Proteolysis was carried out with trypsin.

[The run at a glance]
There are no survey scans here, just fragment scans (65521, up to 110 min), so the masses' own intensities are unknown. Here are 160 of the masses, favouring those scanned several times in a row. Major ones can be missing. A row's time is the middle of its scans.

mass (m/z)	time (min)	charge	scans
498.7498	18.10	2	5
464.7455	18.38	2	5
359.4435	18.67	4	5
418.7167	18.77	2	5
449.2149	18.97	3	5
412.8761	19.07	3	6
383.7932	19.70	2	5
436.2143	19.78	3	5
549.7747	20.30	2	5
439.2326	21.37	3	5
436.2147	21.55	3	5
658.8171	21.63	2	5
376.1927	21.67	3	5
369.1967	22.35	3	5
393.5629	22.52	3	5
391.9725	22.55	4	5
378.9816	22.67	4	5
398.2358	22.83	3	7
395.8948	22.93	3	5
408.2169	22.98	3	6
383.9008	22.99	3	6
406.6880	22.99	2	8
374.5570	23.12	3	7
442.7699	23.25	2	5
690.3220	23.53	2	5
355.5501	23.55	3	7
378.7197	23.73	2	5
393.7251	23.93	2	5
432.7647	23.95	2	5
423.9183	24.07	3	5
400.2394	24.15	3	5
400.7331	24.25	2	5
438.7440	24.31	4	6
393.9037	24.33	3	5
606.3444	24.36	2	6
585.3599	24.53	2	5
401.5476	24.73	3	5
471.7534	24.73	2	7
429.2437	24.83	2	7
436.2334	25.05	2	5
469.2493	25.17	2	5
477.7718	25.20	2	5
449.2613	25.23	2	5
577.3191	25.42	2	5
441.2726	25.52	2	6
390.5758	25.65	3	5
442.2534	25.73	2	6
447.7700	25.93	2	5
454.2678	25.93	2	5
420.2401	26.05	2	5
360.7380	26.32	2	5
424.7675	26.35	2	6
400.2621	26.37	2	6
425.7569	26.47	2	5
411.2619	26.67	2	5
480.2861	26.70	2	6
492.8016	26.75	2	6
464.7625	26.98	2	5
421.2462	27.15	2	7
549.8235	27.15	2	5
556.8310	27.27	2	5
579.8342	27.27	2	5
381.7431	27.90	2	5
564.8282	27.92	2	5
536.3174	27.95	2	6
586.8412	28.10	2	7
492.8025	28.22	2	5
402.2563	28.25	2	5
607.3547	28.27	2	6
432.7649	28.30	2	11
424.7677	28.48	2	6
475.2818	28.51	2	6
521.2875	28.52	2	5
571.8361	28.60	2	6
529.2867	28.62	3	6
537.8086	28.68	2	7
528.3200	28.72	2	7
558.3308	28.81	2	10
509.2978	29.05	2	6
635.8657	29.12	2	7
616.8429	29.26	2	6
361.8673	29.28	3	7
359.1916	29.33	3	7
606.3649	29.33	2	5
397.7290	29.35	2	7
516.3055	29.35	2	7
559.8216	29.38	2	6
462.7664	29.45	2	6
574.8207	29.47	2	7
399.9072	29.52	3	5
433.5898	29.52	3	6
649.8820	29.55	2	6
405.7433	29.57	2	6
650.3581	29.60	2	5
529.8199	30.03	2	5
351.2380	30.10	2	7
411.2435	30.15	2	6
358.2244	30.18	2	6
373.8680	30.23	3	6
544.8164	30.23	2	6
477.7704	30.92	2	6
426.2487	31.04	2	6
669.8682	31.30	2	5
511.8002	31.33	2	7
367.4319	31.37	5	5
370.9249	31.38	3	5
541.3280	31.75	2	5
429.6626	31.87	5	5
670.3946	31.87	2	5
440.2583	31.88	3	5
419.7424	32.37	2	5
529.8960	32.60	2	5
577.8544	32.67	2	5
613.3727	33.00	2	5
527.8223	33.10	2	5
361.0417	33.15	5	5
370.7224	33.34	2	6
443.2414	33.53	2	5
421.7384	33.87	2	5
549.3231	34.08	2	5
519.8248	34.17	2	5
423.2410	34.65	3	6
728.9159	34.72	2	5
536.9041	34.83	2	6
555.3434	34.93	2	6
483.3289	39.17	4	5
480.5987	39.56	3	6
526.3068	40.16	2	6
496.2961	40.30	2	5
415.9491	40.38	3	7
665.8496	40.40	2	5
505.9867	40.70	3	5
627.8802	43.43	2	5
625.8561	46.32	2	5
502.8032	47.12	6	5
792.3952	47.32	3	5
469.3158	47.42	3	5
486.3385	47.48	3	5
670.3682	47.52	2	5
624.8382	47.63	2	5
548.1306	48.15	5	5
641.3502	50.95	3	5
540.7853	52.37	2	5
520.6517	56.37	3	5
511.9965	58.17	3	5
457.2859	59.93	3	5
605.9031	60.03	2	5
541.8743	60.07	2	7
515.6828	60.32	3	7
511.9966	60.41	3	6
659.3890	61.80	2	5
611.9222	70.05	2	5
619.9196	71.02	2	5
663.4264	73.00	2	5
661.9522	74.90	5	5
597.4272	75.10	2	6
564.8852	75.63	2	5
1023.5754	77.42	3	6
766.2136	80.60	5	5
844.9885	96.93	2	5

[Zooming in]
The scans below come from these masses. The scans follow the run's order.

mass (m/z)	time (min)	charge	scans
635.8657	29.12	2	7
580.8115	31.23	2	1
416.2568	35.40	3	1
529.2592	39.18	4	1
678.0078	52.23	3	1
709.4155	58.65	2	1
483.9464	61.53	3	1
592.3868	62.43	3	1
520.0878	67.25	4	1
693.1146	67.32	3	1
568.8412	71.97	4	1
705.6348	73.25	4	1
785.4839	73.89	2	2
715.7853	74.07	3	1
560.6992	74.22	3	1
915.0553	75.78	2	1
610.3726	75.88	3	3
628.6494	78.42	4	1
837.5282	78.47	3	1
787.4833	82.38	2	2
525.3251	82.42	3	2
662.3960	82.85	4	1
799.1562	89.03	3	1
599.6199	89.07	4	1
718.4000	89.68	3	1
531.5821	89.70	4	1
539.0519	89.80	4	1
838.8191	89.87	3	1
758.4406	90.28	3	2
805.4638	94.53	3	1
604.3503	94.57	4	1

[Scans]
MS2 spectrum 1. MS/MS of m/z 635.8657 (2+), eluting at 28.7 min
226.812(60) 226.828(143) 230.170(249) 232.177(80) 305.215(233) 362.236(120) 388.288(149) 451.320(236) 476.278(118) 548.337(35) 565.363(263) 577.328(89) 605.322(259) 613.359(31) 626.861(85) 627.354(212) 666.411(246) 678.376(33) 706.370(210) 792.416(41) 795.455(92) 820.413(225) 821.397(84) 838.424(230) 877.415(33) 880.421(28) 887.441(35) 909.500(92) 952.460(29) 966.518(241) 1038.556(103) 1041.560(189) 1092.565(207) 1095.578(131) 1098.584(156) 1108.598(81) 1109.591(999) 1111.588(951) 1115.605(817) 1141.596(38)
Candidate: no reliable match

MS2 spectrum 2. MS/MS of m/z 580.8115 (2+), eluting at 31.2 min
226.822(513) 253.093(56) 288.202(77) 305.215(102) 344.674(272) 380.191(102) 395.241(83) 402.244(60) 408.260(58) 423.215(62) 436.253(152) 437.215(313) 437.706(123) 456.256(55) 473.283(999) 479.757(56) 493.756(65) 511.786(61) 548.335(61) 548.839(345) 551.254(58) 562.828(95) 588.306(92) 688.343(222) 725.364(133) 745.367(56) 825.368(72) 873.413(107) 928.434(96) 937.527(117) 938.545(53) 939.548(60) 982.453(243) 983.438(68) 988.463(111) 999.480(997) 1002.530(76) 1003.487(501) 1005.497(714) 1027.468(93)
Candidate: [TMTpro]-MHDANIR (confident, 99%)
Annotated peaks:
288.202 y_2
305.215 whole tag
380.191 b_4²⁺
402.244 y_3
408.260 a_1
436.253 b_1
437.215 b_5²⁺
456.256 y_4-NH3
473.283 y_4
493.756 b_6²⁺
588.306 y_5
688.343 b_3
725.364 y_6
873.413 b_5

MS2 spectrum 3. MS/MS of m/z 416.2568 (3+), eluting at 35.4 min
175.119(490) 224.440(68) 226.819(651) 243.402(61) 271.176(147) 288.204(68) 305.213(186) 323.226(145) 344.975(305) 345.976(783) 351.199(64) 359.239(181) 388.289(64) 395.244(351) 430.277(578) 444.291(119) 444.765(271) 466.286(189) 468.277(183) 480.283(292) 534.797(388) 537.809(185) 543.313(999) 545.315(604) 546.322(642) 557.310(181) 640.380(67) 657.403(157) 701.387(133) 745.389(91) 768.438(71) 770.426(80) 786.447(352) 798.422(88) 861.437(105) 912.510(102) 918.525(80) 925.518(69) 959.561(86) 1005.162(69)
Candidate: [TMTpro]-REQVAALR (confident, 99%)
Annotated peaks:
175.119 y_1
271.176 y_2-NH3
288.204 y_2
305.213 whole tag
351.199 b_3-NH3²⁺
359.239 y_3
430.277 y_4
444.765 b_5²⁺
480.283 b_6²⁺
640.380 y_6-NH3
657.403 y_6
701.387 b_3-NH3
768.438 y_7-H2O
786.447 y_7
959.561 b_6

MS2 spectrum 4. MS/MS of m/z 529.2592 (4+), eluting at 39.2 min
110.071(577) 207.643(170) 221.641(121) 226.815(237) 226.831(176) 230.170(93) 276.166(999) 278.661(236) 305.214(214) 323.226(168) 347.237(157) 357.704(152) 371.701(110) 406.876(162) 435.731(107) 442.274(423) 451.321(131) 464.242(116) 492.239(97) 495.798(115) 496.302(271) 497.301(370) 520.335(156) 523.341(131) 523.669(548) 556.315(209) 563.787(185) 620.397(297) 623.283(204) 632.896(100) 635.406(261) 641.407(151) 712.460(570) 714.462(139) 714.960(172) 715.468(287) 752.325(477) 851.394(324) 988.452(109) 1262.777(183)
Candidate: [TMTpro]-HNWQGQAHVEMTDTR (confident, 99%)
Annotated peaks:
110.071 imm. H
221.641 b_1²⁺
276.166 y_2
278.661 b_2²⁺
305.214 whole tag
371.701 b_3²⁺
435.731 b_4²⁺
442.274 b_1
464.242 b_5²⁺
492.239 y_4
556.315 b_2
563.787 b_7²⁺
623.283 y_5
752.325 y_6
851.394 y_7
988.452 y_8

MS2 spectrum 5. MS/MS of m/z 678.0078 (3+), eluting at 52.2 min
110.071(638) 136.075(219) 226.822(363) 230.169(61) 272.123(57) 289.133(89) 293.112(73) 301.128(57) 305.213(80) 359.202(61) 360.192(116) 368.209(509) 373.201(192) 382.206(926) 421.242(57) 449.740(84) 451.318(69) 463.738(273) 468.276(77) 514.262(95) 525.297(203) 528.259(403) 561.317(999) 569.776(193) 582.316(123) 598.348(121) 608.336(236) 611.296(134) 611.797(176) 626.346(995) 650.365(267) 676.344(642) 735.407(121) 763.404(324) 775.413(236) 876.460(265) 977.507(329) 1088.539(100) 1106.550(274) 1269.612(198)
Candidate: [TMTpro]-YGTHYETTVN[Deamidated]GVVMR (confident, 99%)
Annotated peaks:
110.071 imm. H
136.075 imm. Y
272.123 VN[Deamidated]G internal
289.133 y_2-NH3
293.112 YE internal
301.128 HY internal
305.213 whole tag
373.201 b_4-H2O²⁺
382.206 b_4²⁺
463.738 b_5²⁺
468.276 b_1
525.297 b_2
528.259 b_6²⁺
561.317 y_5
569.776 b_7-H2O²⁺
598.348 a_3
608.336 b_3-H2O
626.346 b_3
676.344 y_6
735.407 a_4
763.404 b_4
775.413 y_7
876.460 y_8
977.507 y_9
1088.539 y_10-H2O
1106.550 y_10
1269.612 y_11

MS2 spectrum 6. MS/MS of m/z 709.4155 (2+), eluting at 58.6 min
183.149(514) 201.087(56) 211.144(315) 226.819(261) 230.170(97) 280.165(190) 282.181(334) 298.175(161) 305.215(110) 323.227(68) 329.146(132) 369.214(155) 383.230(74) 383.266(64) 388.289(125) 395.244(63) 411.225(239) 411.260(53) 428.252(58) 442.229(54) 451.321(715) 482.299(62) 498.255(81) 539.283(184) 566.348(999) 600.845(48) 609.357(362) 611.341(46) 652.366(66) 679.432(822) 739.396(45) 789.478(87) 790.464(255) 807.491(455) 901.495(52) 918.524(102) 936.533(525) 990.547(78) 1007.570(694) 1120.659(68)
Candidate: LSPIAEQLDK[TMTpro] (confident, 99%)
Annotated peaks:
183.149 PI-CO internal
201.087 AE internal
211.144 PI internal
280.165 b_3-H2O
282.181 PIA internal
298.175 b_3
305.215 whole tag
329.146 AEQ internal
369.214 SPIA internal
383.266 a_4
411.225 PIAE internal
411.260 b_4
442.229 IAEQ internal
451.321 y_1
482.299 b_5
539.283 PIAEQ internal
566.348 y_2
600.845 y_8-NH3²⁺
609.357 y_8²⁺
611.341 b_6
652.366 PIAEQL internal
679.432 y_3
739.396 b_7
789.478 y_4-H2O
790.464 y_4-NH3
807.491 y_4
918.524 y_5-H2O
936.533 y_5
990.547 y_6-NH3
1007.570 y_6
1120.659 y_7

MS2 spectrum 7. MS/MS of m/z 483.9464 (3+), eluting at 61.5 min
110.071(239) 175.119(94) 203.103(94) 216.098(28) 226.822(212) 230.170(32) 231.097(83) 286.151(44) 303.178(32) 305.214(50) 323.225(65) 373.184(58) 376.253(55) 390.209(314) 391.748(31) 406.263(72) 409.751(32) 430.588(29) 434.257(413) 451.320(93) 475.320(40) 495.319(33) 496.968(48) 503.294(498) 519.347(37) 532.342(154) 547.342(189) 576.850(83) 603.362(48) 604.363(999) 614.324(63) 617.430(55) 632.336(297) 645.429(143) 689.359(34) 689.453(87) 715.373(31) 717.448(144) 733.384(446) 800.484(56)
Candidate: [TMTpro]-EIGITELSQR (confident, 99%)
Annotated peaks:
175.119 y_1
203.103 TE-CO internal
216.098 SQ internal
231.097 TE internal
286.151 y_2-NH3
303.178 y_2
305.214 whole tag
373.184 y_3-NH3
390.209 y_3
406.263 a_1
434.257 b_1
503.294 y_4
519.347 a_2
547.342 b_2
604.363 b_3
614.324 y_5-H2O
632.336 y_5
689.453 a_4
715.373 y_6-H2O
717.448 b_4
733.384 y_6
800.484 b_5-H2O

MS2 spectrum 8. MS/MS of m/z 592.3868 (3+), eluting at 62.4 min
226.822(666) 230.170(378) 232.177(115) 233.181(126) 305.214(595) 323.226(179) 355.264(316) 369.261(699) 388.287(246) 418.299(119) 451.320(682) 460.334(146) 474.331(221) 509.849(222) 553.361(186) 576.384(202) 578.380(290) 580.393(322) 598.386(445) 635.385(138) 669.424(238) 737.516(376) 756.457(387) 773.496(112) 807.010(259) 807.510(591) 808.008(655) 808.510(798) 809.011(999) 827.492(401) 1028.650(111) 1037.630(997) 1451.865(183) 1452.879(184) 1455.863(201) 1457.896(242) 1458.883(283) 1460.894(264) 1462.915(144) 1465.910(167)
Candidate: [TMTpro]-K[TMTpro]PLASAFK[TMTpro] at M+1 (confident, 99%)
Annotated peaks:
305.214 whole tag
369.261 b_1²⁺
451.320 y_1
474.331 b_3²⁺
509.849 b_4²⁺
553.361 b_5²⁺
598.386 y_2
669.424 y_3
737.516 b_1
756.457 y_4
827.492 y_5
1037.630 y_7

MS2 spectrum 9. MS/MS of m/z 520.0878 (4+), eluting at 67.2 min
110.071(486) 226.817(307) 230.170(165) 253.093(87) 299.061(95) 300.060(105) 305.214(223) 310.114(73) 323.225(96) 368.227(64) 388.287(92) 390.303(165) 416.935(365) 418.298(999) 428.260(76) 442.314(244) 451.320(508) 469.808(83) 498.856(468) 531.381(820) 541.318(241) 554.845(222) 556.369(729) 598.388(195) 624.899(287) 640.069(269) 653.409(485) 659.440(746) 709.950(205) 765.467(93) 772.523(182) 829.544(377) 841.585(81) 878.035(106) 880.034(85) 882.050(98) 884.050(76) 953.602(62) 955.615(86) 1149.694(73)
Candidate: [TMTpro]-LIQLGHDLK[TMTpro]K[TMTpro] (confident, 99%)
Annotated peaks:
110.071 imm. H
253.093 HD internal
305.214 whole tag
310.114 GHD internal
390.303 a_1
416.935 y_5³⁺
418.298 b_1
442.314 y_2²⁺
451.320 y_1
498.856 y_3²⁺
531.381 b_2
541.318 b_7²⁺
556.369 y_4²⁺
624.899 y_5²⁺
653.409 y_6²⁺
659.440 b_3
709.950 y_7²⁺
765.467 y_8-NH3²⁺
772.523 b_4
829.544 b_5

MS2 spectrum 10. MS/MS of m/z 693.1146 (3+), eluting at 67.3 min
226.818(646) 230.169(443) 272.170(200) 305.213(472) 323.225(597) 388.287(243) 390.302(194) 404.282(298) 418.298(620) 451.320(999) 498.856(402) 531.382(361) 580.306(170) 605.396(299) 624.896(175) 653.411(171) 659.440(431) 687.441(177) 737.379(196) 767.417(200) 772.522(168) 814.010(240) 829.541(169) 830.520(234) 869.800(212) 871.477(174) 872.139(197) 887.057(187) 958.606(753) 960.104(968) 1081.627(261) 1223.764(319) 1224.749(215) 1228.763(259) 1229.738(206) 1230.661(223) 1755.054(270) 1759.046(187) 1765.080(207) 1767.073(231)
The same neutral mass as scan 9, in a different charge state and at about the same time. Recurring here: that scan's b_2, b_3, b_4, b_5, y_1, y_3²⁺, y_5²⁺ and y_6²⁺.
Candidate: [TMTpro]-LIQLGHDLK[TMTpro]K[TMTpro] (confident, 99%)
Annotated peaks:
305.213 whole tag
390.302 a_1
418.298 b_1
451.320 y_1
498.856 y_3²⁺
531.382 b_2
624.896 y_5²⁺
653.411 y_6²⁺
659.440 b_3
687.441 parent-NH3³⁺
772.522 b_4
814.010 b_9²⁺
829.541 b_5
830.520 y_9²⁺
1081.627 b_7

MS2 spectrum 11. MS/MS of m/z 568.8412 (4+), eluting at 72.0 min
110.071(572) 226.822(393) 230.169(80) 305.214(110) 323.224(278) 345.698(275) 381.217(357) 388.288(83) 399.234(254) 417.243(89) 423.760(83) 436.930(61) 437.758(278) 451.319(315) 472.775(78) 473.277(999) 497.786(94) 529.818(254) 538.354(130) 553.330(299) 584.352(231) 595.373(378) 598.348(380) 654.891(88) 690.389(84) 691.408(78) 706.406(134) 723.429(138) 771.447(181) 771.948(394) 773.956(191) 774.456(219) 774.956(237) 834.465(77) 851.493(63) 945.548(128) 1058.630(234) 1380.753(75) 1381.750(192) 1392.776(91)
Candidate: [TMTpro]-TFHALALHIIQQGSK[TMTpro] (confident, 99%)
Annotated peaks:
110.071 imm. H
305.214 whole tag
345.698 b_3²⁺
381.217 b_4²⁺
399.234 b_8³⁺
417.243 y_5-H2O²⁺
436.930 b_9³⁺
437.758 b_5²⁺
451.319 y_1
473.277 b_6²⁺
529.818 b_7²⁺
538.354 y_2
553.330 b_2
595.373 y_3
598.348 b_8²⁺
654.891 b_9²⁺
690.389 b_3
691.408 y_10-NH3²⁺
706.406 y_4-NH3
723.429 y_4
834.465 y_5-NH3
851.493 y_5
945.548 b_6
1058.630 b_7

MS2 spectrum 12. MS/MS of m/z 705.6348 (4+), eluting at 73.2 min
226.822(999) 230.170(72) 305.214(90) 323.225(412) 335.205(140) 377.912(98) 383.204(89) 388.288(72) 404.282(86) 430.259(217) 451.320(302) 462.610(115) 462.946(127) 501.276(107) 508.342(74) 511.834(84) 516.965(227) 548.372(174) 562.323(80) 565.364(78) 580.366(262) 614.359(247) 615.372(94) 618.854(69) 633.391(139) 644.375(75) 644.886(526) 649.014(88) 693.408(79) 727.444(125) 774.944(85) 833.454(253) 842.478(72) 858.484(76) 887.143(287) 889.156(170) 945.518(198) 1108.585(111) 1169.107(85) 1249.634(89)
Candidate: [TMTpro]-K[TMTpro]VWHEPYYYSMIITPQR (confident, 99%)
Annotated peaks:
305.214 whole tag
383.204 y_3-NH3
430.259 b_5³⁺
462.610 b_6³⁺
462.946 b_6³⁺ 13C
501.276 y_4
511.834 b_3²⁺
516.965 b_7³⁺
580.366 b_4²⁺
614.359 y_5
644.886 b_5²⁺
693.408 b_6²⁺
727.444 y_6
774.944 b_7²⁺
858.484 y_7
945.518 y_8
1108.585 y_9

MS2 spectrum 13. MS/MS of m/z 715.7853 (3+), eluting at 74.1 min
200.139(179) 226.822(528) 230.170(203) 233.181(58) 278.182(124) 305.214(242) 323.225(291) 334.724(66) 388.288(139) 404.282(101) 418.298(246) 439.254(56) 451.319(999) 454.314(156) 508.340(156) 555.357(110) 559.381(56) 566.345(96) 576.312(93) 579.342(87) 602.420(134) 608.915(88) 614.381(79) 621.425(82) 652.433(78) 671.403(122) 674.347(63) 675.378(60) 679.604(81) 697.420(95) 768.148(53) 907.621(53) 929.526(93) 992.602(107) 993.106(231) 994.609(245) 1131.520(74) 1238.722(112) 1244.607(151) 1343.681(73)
Candidate: [TMTpro]-VAK[TMTpro]PLVSYIDK[TMTpro] (confident, 99%)
Annotated peaks:
305.214 whole tag
404.282 b_1
451.319 y_1
454.314 b_3²⁺
559.381 b_5²⁺
566.345 y_2
608.915 b_6²⁺
652.433 b_7²⁺
907.621 b_3
929.526 y_5
1238.722 y_8

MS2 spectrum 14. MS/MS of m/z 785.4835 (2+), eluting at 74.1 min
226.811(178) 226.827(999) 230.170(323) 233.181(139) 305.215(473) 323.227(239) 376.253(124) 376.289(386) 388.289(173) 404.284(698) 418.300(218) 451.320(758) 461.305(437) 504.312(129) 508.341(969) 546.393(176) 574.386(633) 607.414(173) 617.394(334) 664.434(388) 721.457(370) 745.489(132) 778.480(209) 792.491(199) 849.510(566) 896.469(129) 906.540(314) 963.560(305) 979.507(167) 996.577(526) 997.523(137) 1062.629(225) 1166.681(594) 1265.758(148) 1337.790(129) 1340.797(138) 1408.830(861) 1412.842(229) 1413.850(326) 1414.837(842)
Candidate: [TMTpro]-VGLFGGAGVGK[TMTpro] (confident, 99%)
Annotated peaks:
305.215 whole tag
376.289 a_1
404.284 b_1
451.320 y_1
461.305 b_2
508.341 y_2
546.393 a_3
574.386 b_3
607.414 y_3
664.434 y_4
721.457 b_4
778.480 b_5
792.491 y_6
849.510 y_7
906.540 b_7
963.560 b_8
996.577 y_8
1062.629 b_9
1166.681 y_10

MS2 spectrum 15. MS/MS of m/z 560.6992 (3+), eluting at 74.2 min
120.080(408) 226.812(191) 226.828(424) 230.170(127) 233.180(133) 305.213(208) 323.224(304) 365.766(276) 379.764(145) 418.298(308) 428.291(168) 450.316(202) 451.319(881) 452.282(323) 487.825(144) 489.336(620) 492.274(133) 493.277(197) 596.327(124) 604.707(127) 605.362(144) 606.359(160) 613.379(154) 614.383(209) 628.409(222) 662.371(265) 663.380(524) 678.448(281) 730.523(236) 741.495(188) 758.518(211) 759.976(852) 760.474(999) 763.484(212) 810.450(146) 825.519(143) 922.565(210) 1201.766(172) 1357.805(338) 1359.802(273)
Candidate: [TMTpro]-RALIPFGGIK[TMTpro] (tentative, 50%); or [TMTpro]-RAIIPFGGIK[TMTpro] (tentative, 50%)
The sequence fits with Ile and with Leu.
Annotated peaks under the best match:
120.080 imm. F
305.213 whole tag
323.224 b_3²⁺
379.764 b_4²⁺
428.291 b_5²⁺
451.319 y_1
628.409 b_3-NH3
678.448 y_4
730.523 a_4
741.495 b_4-NH3
758.518 b_4
825.519 y_5
922.565 y_6

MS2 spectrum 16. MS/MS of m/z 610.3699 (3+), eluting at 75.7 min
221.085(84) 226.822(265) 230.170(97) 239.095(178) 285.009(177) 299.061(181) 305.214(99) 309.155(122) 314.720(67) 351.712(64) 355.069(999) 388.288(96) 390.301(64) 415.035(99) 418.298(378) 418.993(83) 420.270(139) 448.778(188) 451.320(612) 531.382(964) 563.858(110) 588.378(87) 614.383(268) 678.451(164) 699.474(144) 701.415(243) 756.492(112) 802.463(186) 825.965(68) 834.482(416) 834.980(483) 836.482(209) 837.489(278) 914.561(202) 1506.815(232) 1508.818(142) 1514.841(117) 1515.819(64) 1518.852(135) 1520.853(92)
Candidate: [TMTpro]-LIPAGTGLTSYK[TMTpro] (confident, 99%)
Annotated peaks:
305.214 whole tag
390.301 a_1
418.298 b_1
451.320 y_1
531.382 b_2
614.383 y_2
699.474 b_4
701.415 y_3
756.492 b_5
802.463 y_4
914.561 b_7

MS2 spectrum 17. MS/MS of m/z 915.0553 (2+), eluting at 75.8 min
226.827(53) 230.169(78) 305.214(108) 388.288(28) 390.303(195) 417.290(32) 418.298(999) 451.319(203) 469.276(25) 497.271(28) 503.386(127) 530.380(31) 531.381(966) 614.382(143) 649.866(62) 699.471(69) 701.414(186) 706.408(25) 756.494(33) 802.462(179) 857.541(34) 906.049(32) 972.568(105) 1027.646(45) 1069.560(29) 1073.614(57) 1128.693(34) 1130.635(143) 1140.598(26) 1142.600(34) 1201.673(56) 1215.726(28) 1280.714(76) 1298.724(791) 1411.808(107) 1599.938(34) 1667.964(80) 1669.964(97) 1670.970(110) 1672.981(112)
Same neutral mass as scan 16, in a different charge state and at about the same time. The peaks in common include that scan's b_1, b_2, b_4, b_5, y_1, y_2, y_3 and y_4.
Candidate: [TMTpro]-LIPAGTGLTSYK[TMTpro] (confident, 99%)
Annotated peaks:
305.214 whole tag
390.303 a_1
418.298 b_1
451.319 y_1
497.271 PAGTGL internal
503.386 a_2
531.381 b_2
614.382 y_2
649.866 y_10²⁺
699.471 b_4
701.414 y_3
706.408 y_11²⁺
756.494 b_5
802.462 y_4
857.541 b_6
906.049 parent-H2O²⁺
972.568 y_6
1027.646 b_8
1073.614 y_7
1128.693 b_9
1130.635 y_8
1201.673 y_9
1215.726 b_10
1280.714 y_10-H2O
1298.724 y_10
1411.808 y_11

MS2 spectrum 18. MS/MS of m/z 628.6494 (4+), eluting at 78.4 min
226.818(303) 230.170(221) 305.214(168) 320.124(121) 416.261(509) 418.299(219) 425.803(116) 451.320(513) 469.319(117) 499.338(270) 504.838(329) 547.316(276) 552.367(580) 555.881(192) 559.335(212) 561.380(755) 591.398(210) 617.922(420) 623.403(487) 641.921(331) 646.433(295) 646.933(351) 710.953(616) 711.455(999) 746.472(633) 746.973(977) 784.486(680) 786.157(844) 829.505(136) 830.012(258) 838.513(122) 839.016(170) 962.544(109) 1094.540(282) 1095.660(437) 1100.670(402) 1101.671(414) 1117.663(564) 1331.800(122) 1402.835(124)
Candidate: [TMTpro]-K[TMTpro]SIALIGEAPSIVATK[TMTpro] at M+1 (confident, 99%)
Annotated peaks:
305.214 whole tag
451.320 y_1
469.319 b_3²⁺
504.838 b_4²⁺
552.367 y_2
561.380 b_5²⁺
617.922 b_6²⁺
623.403 y_3
646.433 b_7²⁺
646.933 b_7²⁺ 13C
710.953 b_8²⁺
711.455 b_8²⁺ 13C
746.472 b_9²⁺
746.973 b_9²⁺ 13C
829.505 b_11-H2O²⁺
830.012 b_11-H2O²⁺ 13C
838.513 b_11²⁺
839.016 b_11²⁺ 13C

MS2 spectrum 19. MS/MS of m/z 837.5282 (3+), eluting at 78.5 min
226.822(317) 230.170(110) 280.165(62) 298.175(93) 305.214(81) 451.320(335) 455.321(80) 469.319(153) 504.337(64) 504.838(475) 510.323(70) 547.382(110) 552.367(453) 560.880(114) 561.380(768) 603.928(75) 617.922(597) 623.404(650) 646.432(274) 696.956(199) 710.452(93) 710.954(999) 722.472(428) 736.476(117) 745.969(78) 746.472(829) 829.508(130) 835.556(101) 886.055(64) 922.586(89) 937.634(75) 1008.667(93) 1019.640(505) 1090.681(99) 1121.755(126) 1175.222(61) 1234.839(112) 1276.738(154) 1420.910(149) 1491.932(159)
Candidate: [TMTpro]-K[TMTpro]SIALIGEAPSIVATK[TMTpro] (confident, 99%)
Annotated peaks:
280.165 PSI-H2O internal
298.175 PSI internal
305.214 whole tag
451.320 y_1
469.319 b_3²⁺
504.838 b_4²⁺
510.323 y_7²⁺
552.367 y_2
561.380 b_5²⁺
617.922 b_6²⁺
623.404 y_3
646.432 b_7²⁺
710.954 b_8²⁺
722.472 y_4
746.472 b_9²⁺
829.508 b_11-H2O²⁺
835.556 y_5
886.055 b_12-H2O²⁺
922.586 y_6
937.634 b_3
1008.667 b_4
1019.640 y_7
1090.681 y_8
1121.755 b_5
1234.839 b_6
1276.738 y_10
1420.910 b_8
1491.932 b_9

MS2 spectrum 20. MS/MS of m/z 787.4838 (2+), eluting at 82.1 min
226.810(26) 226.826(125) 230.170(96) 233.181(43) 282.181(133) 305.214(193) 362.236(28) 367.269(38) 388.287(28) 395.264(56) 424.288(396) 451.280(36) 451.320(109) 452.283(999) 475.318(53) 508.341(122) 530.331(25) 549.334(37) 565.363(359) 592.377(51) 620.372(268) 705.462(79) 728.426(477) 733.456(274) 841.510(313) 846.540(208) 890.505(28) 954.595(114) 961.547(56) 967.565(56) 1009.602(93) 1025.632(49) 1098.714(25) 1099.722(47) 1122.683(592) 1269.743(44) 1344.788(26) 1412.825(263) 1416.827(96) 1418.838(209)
Candidate: [TMTpro]-FPAIIYGGK[TMTpro] (confident, 99%)
Annotated peaks:
282.181 PAI internal
305.214 whole tag
395.264 PAII internal
424.288 a_1
451.320 y_1
452.283 b_1
508.341 y_2
549.334 b_2
565.363 y_3
592.377 a_3
620.372 b_3
705.462 a_4
728.426 y_4
733.456 b_4
841.510 y_5
846.540 b_5
954.595 y_6
1009.602 b_6
1025.632 y_7
1122.683 y_8

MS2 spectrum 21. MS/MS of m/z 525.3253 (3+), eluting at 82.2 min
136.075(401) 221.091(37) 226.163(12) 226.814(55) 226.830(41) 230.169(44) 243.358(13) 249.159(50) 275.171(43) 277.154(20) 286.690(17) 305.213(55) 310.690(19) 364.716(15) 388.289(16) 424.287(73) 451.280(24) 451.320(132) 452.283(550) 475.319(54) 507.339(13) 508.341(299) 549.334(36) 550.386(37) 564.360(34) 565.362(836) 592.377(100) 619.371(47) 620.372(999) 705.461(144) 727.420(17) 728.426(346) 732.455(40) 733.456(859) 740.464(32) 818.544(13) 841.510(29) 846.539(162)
The same neutral mass as scan 20, at another charge and at about the same time. Recurring here: scan 20's b_3, b_4, b_5, y_1, y_2, y_3, y_4 and y_5.
Candidate: [TMTpro]-FPAIIYGGK[TMTpro] (confident, 99%)
Annotated peaks:
136.075 imm. Y
221.091 YG internal
226.163 y_1²⁺
249.159 IY-CO internal
277.154 IY internal
305.213 whole tag
364.716 y_4²⁺
424.287 a_1
451.320 y_1
452.283 b_1
508.341 y_2
549.334 b_2
565.362 y_3
592.377 a_3
620.372 b_3
705.461 a_4
728.426 y_4
733.456 b_4
818.544 a_5
841.510 y_5
846.539 b_5

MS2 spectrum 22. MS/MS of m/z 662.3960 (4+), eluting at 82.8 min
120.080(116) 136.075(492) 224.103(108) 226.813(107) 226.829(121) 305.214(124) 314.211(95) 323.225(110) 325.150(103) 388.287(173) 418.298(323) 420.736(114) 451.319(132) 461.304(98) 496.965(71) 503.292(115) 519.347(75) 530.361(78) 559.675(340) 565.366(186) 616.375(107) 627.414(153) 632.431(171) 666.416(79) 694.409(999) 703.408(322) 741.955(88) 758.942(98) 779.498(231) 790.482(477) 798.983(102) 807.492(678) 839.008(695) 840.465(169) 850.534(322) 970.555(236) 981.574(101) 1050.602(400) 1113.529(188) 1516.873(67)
Candidate: [TMTpro]-IFEIYPPK[TMTpro]PLHSIALGSR (confident, 99%)
Annotated peaks:
120.080 imm. F
136.075 imm. Y
305.214 whole tag
418.298 b_1
420.736 y_8²⁺
503.292 y_5
530.361 PK[TMTpro] internal
559.675 y_13³⁺
565.366 b_2
616.375 y_6
627.414 PPK[TMTpro] internal
666.416 a_3
694.409 b_3
703.408 y_7
741.955 y_11²⁺
779.498 a_4
790.482 y_12²⁺
798.983 b_8²⁺
807.492 b_4
839.008 y_13²⁺
840.465 y_8
970.555 b_5
1050.602 y_10

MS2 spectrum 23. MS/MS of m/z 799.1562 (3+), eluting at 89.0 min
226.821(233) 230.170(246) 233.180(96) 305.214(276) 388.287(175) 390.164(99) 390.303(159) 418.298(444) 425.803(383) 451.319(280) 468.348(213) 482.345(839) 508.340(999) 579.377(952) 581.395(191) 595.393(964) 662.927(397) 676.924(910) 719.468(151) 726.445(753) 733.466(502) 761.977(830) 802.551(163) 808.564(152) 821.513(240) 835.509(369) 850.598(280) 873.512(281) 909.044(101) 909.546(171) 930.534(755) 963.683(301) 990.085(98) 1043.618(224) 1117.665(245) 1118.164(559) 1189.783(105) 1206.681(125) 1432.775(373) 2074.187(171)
Candidate: [TMTpro]-IK[TMTpro]LPEYLGFFAGK[TMTpro] (confident, 99%)
Annotated peaks:
305.214 whole tag
390.164 PEY internal
390.303 a_1
418.298 b_1
425.803 b_2²⁺
451.319 y_1
482.345 b_3²⁺
508.340 y_2
579.377 y_3
595.393 b_5²⁺
676.924 b_6²⁺
726.445 y_4
733.466 b_7²⁺
761.977 b_8²⁺
835.509 b_9²⁺
850.598 b_2
873.512 y_5
909.044 b_10²⁺
909.546 b_10²⁺ 13C
930.534 y_6
963.683 b_3
1043.618 y_7
1189.783 b_5
1206.681 y_8
1432.775 y_10

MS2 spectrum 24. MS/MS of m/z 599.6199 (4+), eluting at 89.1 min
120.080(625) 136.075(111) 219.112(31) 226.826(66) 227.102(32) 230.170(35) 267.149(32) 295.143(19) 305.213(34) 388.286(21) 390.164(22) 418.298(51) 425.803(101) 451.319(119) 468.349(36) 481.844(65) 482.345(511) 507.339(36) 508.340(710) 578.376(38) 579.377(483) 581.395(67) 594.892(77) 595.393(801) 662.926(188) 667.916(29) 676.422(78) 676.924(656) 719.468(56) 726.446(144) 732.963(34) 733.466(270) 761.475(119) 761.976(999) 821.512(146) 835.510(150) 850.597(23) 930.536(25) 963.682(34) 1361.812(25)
The same neutral mass as scan 23, at another charge and at about the same time. Shared peaks include that scan's b_7²⁺, b_8²⁺, b_9²⁺, y_1, y_2, y_3, y_4 and y_6.
Candidate: [TMTpro]-IK[TMTpro]LPEYLGFFAGK[TMTpro] (confident, 99%)
Annotated peaks:
120.080 imm. F
136.075 imm. Y
219.112 FA internal
227.102 PE internal
267.149 FF-CO internal
295.143 FF internal
305.213 whole tag
390.164 PEY internal
418.298 b_1
425.803 b_2²⁺
451.319 y_1
482.345 b_3²⁺
508.340 y_2
579.377 y_3
595.393 b_5²⁺
667.916 b_6-H2O²⁺
676.924 b_6²⁺
726.446 y_4
733.466 b_7²⁺
761.976 b_8²⁺
835.510 b_9²⁺
850.597 b_2
930.536 y_6
963.682 b_3

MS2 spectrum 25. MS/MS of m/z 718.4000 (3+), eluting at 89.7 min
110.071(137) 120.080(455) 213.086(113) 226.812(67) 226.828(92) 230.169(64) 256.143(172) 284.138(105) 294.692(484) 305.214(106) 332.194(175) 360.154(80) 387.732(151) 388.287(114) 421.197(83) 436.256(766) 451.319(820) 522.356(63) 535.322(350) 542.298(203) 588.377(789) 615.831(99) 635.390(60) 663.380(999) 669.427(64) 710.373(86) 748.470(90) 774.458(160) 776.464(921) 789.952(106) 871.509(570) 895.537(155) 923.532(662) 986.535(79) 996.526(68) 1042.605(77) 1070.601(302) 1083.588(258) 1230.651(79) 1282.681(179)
Candidate: [TMTpro]-MVQLFFPDPWHK[TMTpro] (confident, 99%)
Annotated peaks:
110.071 imm. H
120.080 imm. F
213.086 PD internal
256.143 PW-CO internal
284.138 PW internal
294.692 y_2²⁺
305.214 whole tag
360.154 FPD internal
387.732 y_3²⁺
421.197 PWH internal
436.256 b_1
451.319 y_1
535.322 b_2
542.298 y_6²⁺
588.377 y_2
615.831 y_7²⁺
635.390 a_3
663.380 b_3
748.470 a_4
774.458 y_3
776.464 b_4
871.509 y_4
895.537 a_5
923.532 b_5
986.535 y_5
1042.605 a_6
1070.601 b_6
1083.588 y_6
1230.651 y_7
1282.681 b_8

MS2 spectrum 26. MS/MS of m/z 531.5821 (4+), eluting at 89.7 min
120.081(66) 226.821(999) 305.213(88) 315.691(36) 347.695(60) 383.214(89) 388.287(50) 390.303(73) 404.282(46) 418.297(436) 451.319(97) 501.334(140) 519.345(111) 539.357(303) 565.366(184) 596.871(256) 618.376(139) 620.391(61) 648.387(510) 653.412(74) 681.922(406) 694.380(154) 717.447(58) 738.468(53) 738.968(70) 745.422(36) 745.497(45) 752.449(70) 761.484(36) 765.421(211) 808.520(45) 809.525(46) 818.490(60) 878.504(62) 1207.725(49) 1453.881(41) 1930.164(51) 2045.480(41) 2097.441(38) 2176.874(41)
Candidate: [TMTpro]-LTEIGLDLRPLFK[TMTpro] (confident, 99%)
Annotated peaks:
120.081 imm. F
305.213 whole tag
390.303 a_1
418.297 b_1
451.319 y_1
501.334 b_2-H2O
519.345 b_2
539.357 y_6²⁺
596.871 y_7²⁺
620.391 a_3
648.387 b_3
653.412 y_8²⁺
681.922 y_9²⁺
738.468 y_10²⁺
738.968 y_10²⁺ 13C
808.520 y_4
809.525 y_4 13C
818.490 b_5

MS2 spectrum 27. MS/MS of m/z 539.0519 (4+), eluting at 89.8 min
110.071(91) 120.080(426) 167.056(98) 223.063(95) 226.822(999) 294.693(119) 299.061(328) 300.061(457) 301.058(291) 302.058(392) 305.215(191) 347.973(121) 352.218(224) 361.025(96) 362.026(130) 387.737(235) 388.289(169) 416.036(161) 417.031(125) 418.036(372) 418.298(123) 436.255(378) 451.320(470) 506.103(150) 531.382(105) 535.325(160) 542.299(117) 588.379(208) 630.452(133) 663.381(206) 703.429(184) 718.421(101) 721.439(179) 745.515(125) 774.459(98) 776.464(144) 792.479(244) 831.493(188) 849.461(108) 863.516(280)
Same neutral mass as scan 25, in a different charge state and at about the same time. Shared peaks include that scan's b_3, b_4, y_1, y_2, y_2²⁺, y_3, y_3²⁺ and y_6²⁺.
Candidate: [TMTpro]-MVQLFFPDPWHK[TMTpro] (confident, 99%)
Annotated peaks:
110.071 imm. H
120.080 imm. F
294.693 y_2²⁺
305.215 whole tag
387.737 y_3²⁺
436.255 b_1
451.320 y_1
535.325 b_2
542.299 y_6²⁺
588.379 y_2
663.381 b_3
774.459 y_3
776.464 b_4

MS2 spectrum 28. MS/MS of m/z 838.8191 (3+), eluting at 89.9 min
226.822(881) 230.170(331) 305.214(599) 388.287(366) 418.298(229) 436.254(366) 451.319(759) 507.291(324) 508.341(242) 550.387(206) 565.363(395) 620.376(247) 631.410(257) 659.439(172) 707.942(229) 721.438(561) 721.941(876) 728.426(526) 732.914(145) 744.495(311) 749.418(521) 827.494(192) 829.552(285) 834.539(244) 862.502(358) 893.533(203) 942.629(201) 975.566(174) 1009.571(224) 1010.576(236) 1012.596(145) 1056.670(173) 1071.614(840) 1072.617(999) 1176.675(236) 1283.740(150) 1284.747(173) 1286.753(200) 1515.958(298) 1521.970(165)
Candidate: [TMTpro]-LLQLGLVEMNSPTTYVK[TMTpro] (fairly confident, 85%)
Annotated peaks:
305.214 whole tag
418.298 b_1
451.319 y_1
550.387 y_2
659.439 b_3
829.552 b_5
942.629 b_6
1012.596 y_6
1284.747 b_9-NH3
Probable co-eluting peptide: [TMTpro]-MALELFK[TMTpro]PFVYNK[TMTpro]/3 at m/z 838.16, with b_2 507.291, y_2 565.363, b_3 620.376, y_3 728.426, b_4 749.418, y_4 827.494, b_5 862.502, b_6 1009.571, y_6 1071.614

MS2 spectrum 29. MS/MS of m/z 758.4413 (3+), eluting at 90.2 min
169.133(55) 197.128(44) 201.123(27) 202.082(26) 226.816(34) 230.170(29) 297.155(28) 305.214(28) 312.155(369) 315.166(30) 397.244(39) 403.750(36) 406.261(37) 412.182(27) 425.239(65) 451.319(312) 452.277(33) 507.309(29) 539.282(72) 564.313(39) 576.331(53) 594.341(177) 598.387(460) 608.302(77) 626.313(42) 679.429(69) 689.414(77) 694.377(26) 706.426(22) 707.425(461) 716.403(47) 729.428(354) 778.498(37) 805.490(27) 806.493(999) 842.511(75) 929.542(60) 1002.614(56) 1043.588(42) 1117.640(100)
Candidate: [TMTpro]-TTSIVPVDLNSLMFK[TMTpro] (confident, 99%)
Annotated peaks:
169.133 VP-CO internal
197.128 VP internal
201.123 SI internal
202.082 NS internal
297.155 LNS-H2O internal
305.214 whole tag
312.155 PVD internal
315.166 LNS internal
397.244 SIVP internal
406.261 b_1
425.239 PVDL internal
451.319 y_1
507.309 b_2
539.282 PVDLN internal
576.331 b_3-H2O
594.341 b_3
598.387 y_2
626.313 PVDLNS internal
679.429 a_4
689.414 b_4-H2O
707.425 b_4
729.428 y_3
778.498 a_5
806.493 b_5
842.511 y_4
929.542 y_5
1002.614 b_7
1043.588 y_6
1117.640 b_8

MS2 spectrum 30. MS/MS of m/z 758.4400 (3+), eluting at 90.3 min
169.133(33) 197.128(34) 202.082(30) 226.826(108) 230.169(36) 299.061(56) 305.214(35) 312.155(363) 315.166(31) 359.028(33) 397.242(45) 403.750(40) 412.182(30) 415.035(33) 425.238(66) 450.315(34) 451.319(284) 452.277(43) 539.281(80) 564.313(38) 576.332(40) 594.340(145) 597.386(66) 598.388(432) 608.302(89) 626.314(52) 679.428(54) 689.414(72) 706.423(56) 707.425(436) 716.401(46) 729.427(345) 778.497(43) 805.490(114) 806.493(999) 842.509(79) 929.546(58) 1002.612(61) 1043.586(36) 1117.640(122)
The same precursor as scan 29 and at about the same time. Recurring here: scan 29's b_7, b_8, y_1, y_2, y_3, y_4, y_5 and y_6.
Candidate: [TMTpro]-TTSIVPVDLNSLMFK[TMTpro] (confident, 99%)
Annotated peaks:
169.133 VP-CO internal
197.128 VP internal
202.082 NS internal
305.214 whole tag
312.155 PVD internal
315.166 LNS internal
397.242 SIVP internal
425.238 PVDL internal
451.319 y_1
539.281 PVDLN internal
576.332 b_3-H2O
594.340 b_3
598.388 y_2
626.314 PVDLNS internal
679.428 a_4
689.414 b_4-H2O
707.425 b_4
729.427 y_3
778.497 a_5
806.493 b_5
842.509 y_4
929.546 y_5
1002.612 b_7
1043.586 y_6
1117.640 b_8

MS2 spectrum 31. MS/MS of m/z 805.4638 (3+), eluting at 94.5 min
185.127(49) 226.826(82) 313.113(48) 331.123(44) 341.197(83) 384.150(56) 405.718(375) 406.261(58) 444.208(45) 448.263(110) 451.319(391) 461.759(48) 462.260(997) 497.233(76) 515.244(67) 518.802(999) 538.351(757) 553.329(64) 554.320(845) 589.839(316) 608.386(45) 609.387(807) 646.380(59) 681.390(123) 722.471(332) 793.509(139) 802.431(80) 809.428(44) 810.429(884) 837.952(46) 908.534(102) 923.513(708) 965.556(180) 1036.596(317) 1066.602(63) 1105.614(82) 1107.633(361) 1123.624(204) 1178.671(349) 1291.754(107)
Candidate: [TMTpro]-TFQEILAALGTGDALASK[TMTpro] (confident, 99%)
Annotated peaks:
185.127 LA internal
331.123 GTGD internal
406.261 b_1
451.319 y_1
538.351 y_2
553.329 b_2
609.387 y_3
681.390 b_3
722.471 y_4
793.509 y_5
810.429 b_4
908.534 y_6
923.513 b_5
965.556 y_7
1036.596 b_6
1066.602 y_8
1105.614 y_9-H2O
1107.633 b_7
1123.624 y_9
1178.671 b_8
1291.754 b_9

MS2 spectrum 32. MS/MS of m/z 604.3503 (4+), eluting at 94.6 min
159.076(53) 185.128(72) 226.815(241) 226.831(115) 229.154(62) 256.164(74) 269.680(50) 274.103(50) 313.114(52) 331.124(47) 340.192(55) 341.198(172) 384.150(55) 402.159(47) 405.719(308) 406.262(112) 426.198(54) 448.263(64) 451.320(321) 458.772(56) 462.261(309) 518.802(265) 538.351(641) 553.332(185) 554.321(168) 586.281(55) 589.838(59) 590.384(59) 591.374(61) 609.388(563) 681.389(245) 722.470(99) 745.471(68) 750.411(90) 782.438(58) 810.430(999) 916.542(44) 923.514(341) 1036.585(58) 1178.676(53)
Same neutral mass as scan 31, in a different charge state and at about the same time. Shared peaks include that scan's b_3, b_4, b_5, b_8, y_1, y_2, y_3 and y_4.
Candidate: [TMTpro]-TFQEILAALGTGDALASK[TMTpro] (confident, 99%)
Annotated peaks:
159.076 GT internal
185.128 LA internal
256.164 LAA internal
269.680 y_2²⁺
274.103 TGD internal
331.124 GTGD internal
406.262 b_1
451.320 y_1
538.351 y_2
553.332 b_2
591.374 y_3-H2O
609.388 y_3
681.389 b_3
722.470 y_4
782.438 a_4
810.430 b_4
923.514 b_5
1178.676 b_8

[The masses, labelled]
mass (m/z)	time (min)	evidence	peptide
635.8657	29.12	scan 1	unknown
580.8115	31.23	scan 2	[TMTpro]-MHDANIR
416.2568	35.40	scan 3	[TMTpro]-REQVAALR
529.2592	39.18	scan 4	[TMTpro]-HNWQGQAHVEMTDTR
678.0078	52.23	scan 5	[TMTpro]-YGTHYETTVN[Deamidated]GVVMR
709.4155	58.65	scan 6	LSPIAEQLDK[TMTpro]
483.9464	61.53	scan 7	[TMTpro]-EIGITELSQR
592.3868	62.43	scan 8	[TMTpro]-K[TMTpro]PLASAFK[TMTpro] at M+1
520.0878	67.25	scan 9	[TMTpro]-LIQLGHDLK[TMTpro]K[TMTpro]
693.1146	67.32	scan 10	[TMTpro]-LIQLGHDLK[TMTpro]K[TMTpro]
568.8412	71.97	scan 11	[TMTpro]-TFHALALHIIQQGSK[TMTpro]
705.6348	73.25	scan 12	[TMTpro]-K[TMTpro]VWHEPYYYSMIITPQR
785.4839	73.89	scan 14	[TMTpro]-VGLFGGAGVGK[TMTpro]
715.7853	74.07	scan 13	[TMTpro]-VAK[TMTpro]PLVSYIDK[TMTpro]
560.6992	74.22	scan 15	[TMTpro]-RALIPFGGIK[TMTpro] (I or L uncertain)
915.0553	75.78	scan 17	[TMTpro]-LIPAGTGLTSYK[TMTpro]
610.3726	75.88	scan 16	[TMTpro]-LIPAGTGLTSYK[TMTpro]
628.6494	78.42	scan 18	[TMTpro]-K[TMTpro]SIALIGEAPSIVATK[TMTpro] at M+1
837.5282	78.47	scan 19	[TMTpro]-K[TMTpro]SIALIGEAPSIVATK[TMTpro]
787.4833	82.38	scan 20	[TMTpro]-FPAIIYGGK[TMTpro]
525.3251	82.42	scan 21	[TMTpro]-FPAIIYGGK[TMTpro]
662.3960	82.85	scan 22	[TMTpro]-IFEIYPPK[TMTpro]PLHSIALGSR
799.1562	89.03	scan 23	[TMTpro]-IK[TMTpro]LPEYLGFFAGK[TMTpro]
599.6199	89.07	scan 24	[TMTpro]-IK[TMTpro]LPEYLGFFAGK[TMTpro]
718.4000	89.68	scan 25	[TMTpro]-MVQLFFPDPWHK[TMTpro]
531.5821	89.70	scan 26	[TMTpro]-LTEIGLDLRPLFK[TMTpro]
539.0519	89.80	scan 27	[TMTpro]-MVQLFFPDPWHK[TMTpro]
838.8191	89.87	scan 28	[TMTpro]-LLQLGLVEMNSPTTYVK[TMTpro]
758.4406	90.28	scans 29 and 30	[TMTpro]-TTSIVPVDLNSLMFK[TMTpro]
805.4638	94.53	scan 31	[TMTpro]-TFQEILAALGTGDALASK[TMTpro]
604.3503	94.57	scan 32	[TMTpro]-TFQEILAALGTGDALASK[TMTpro]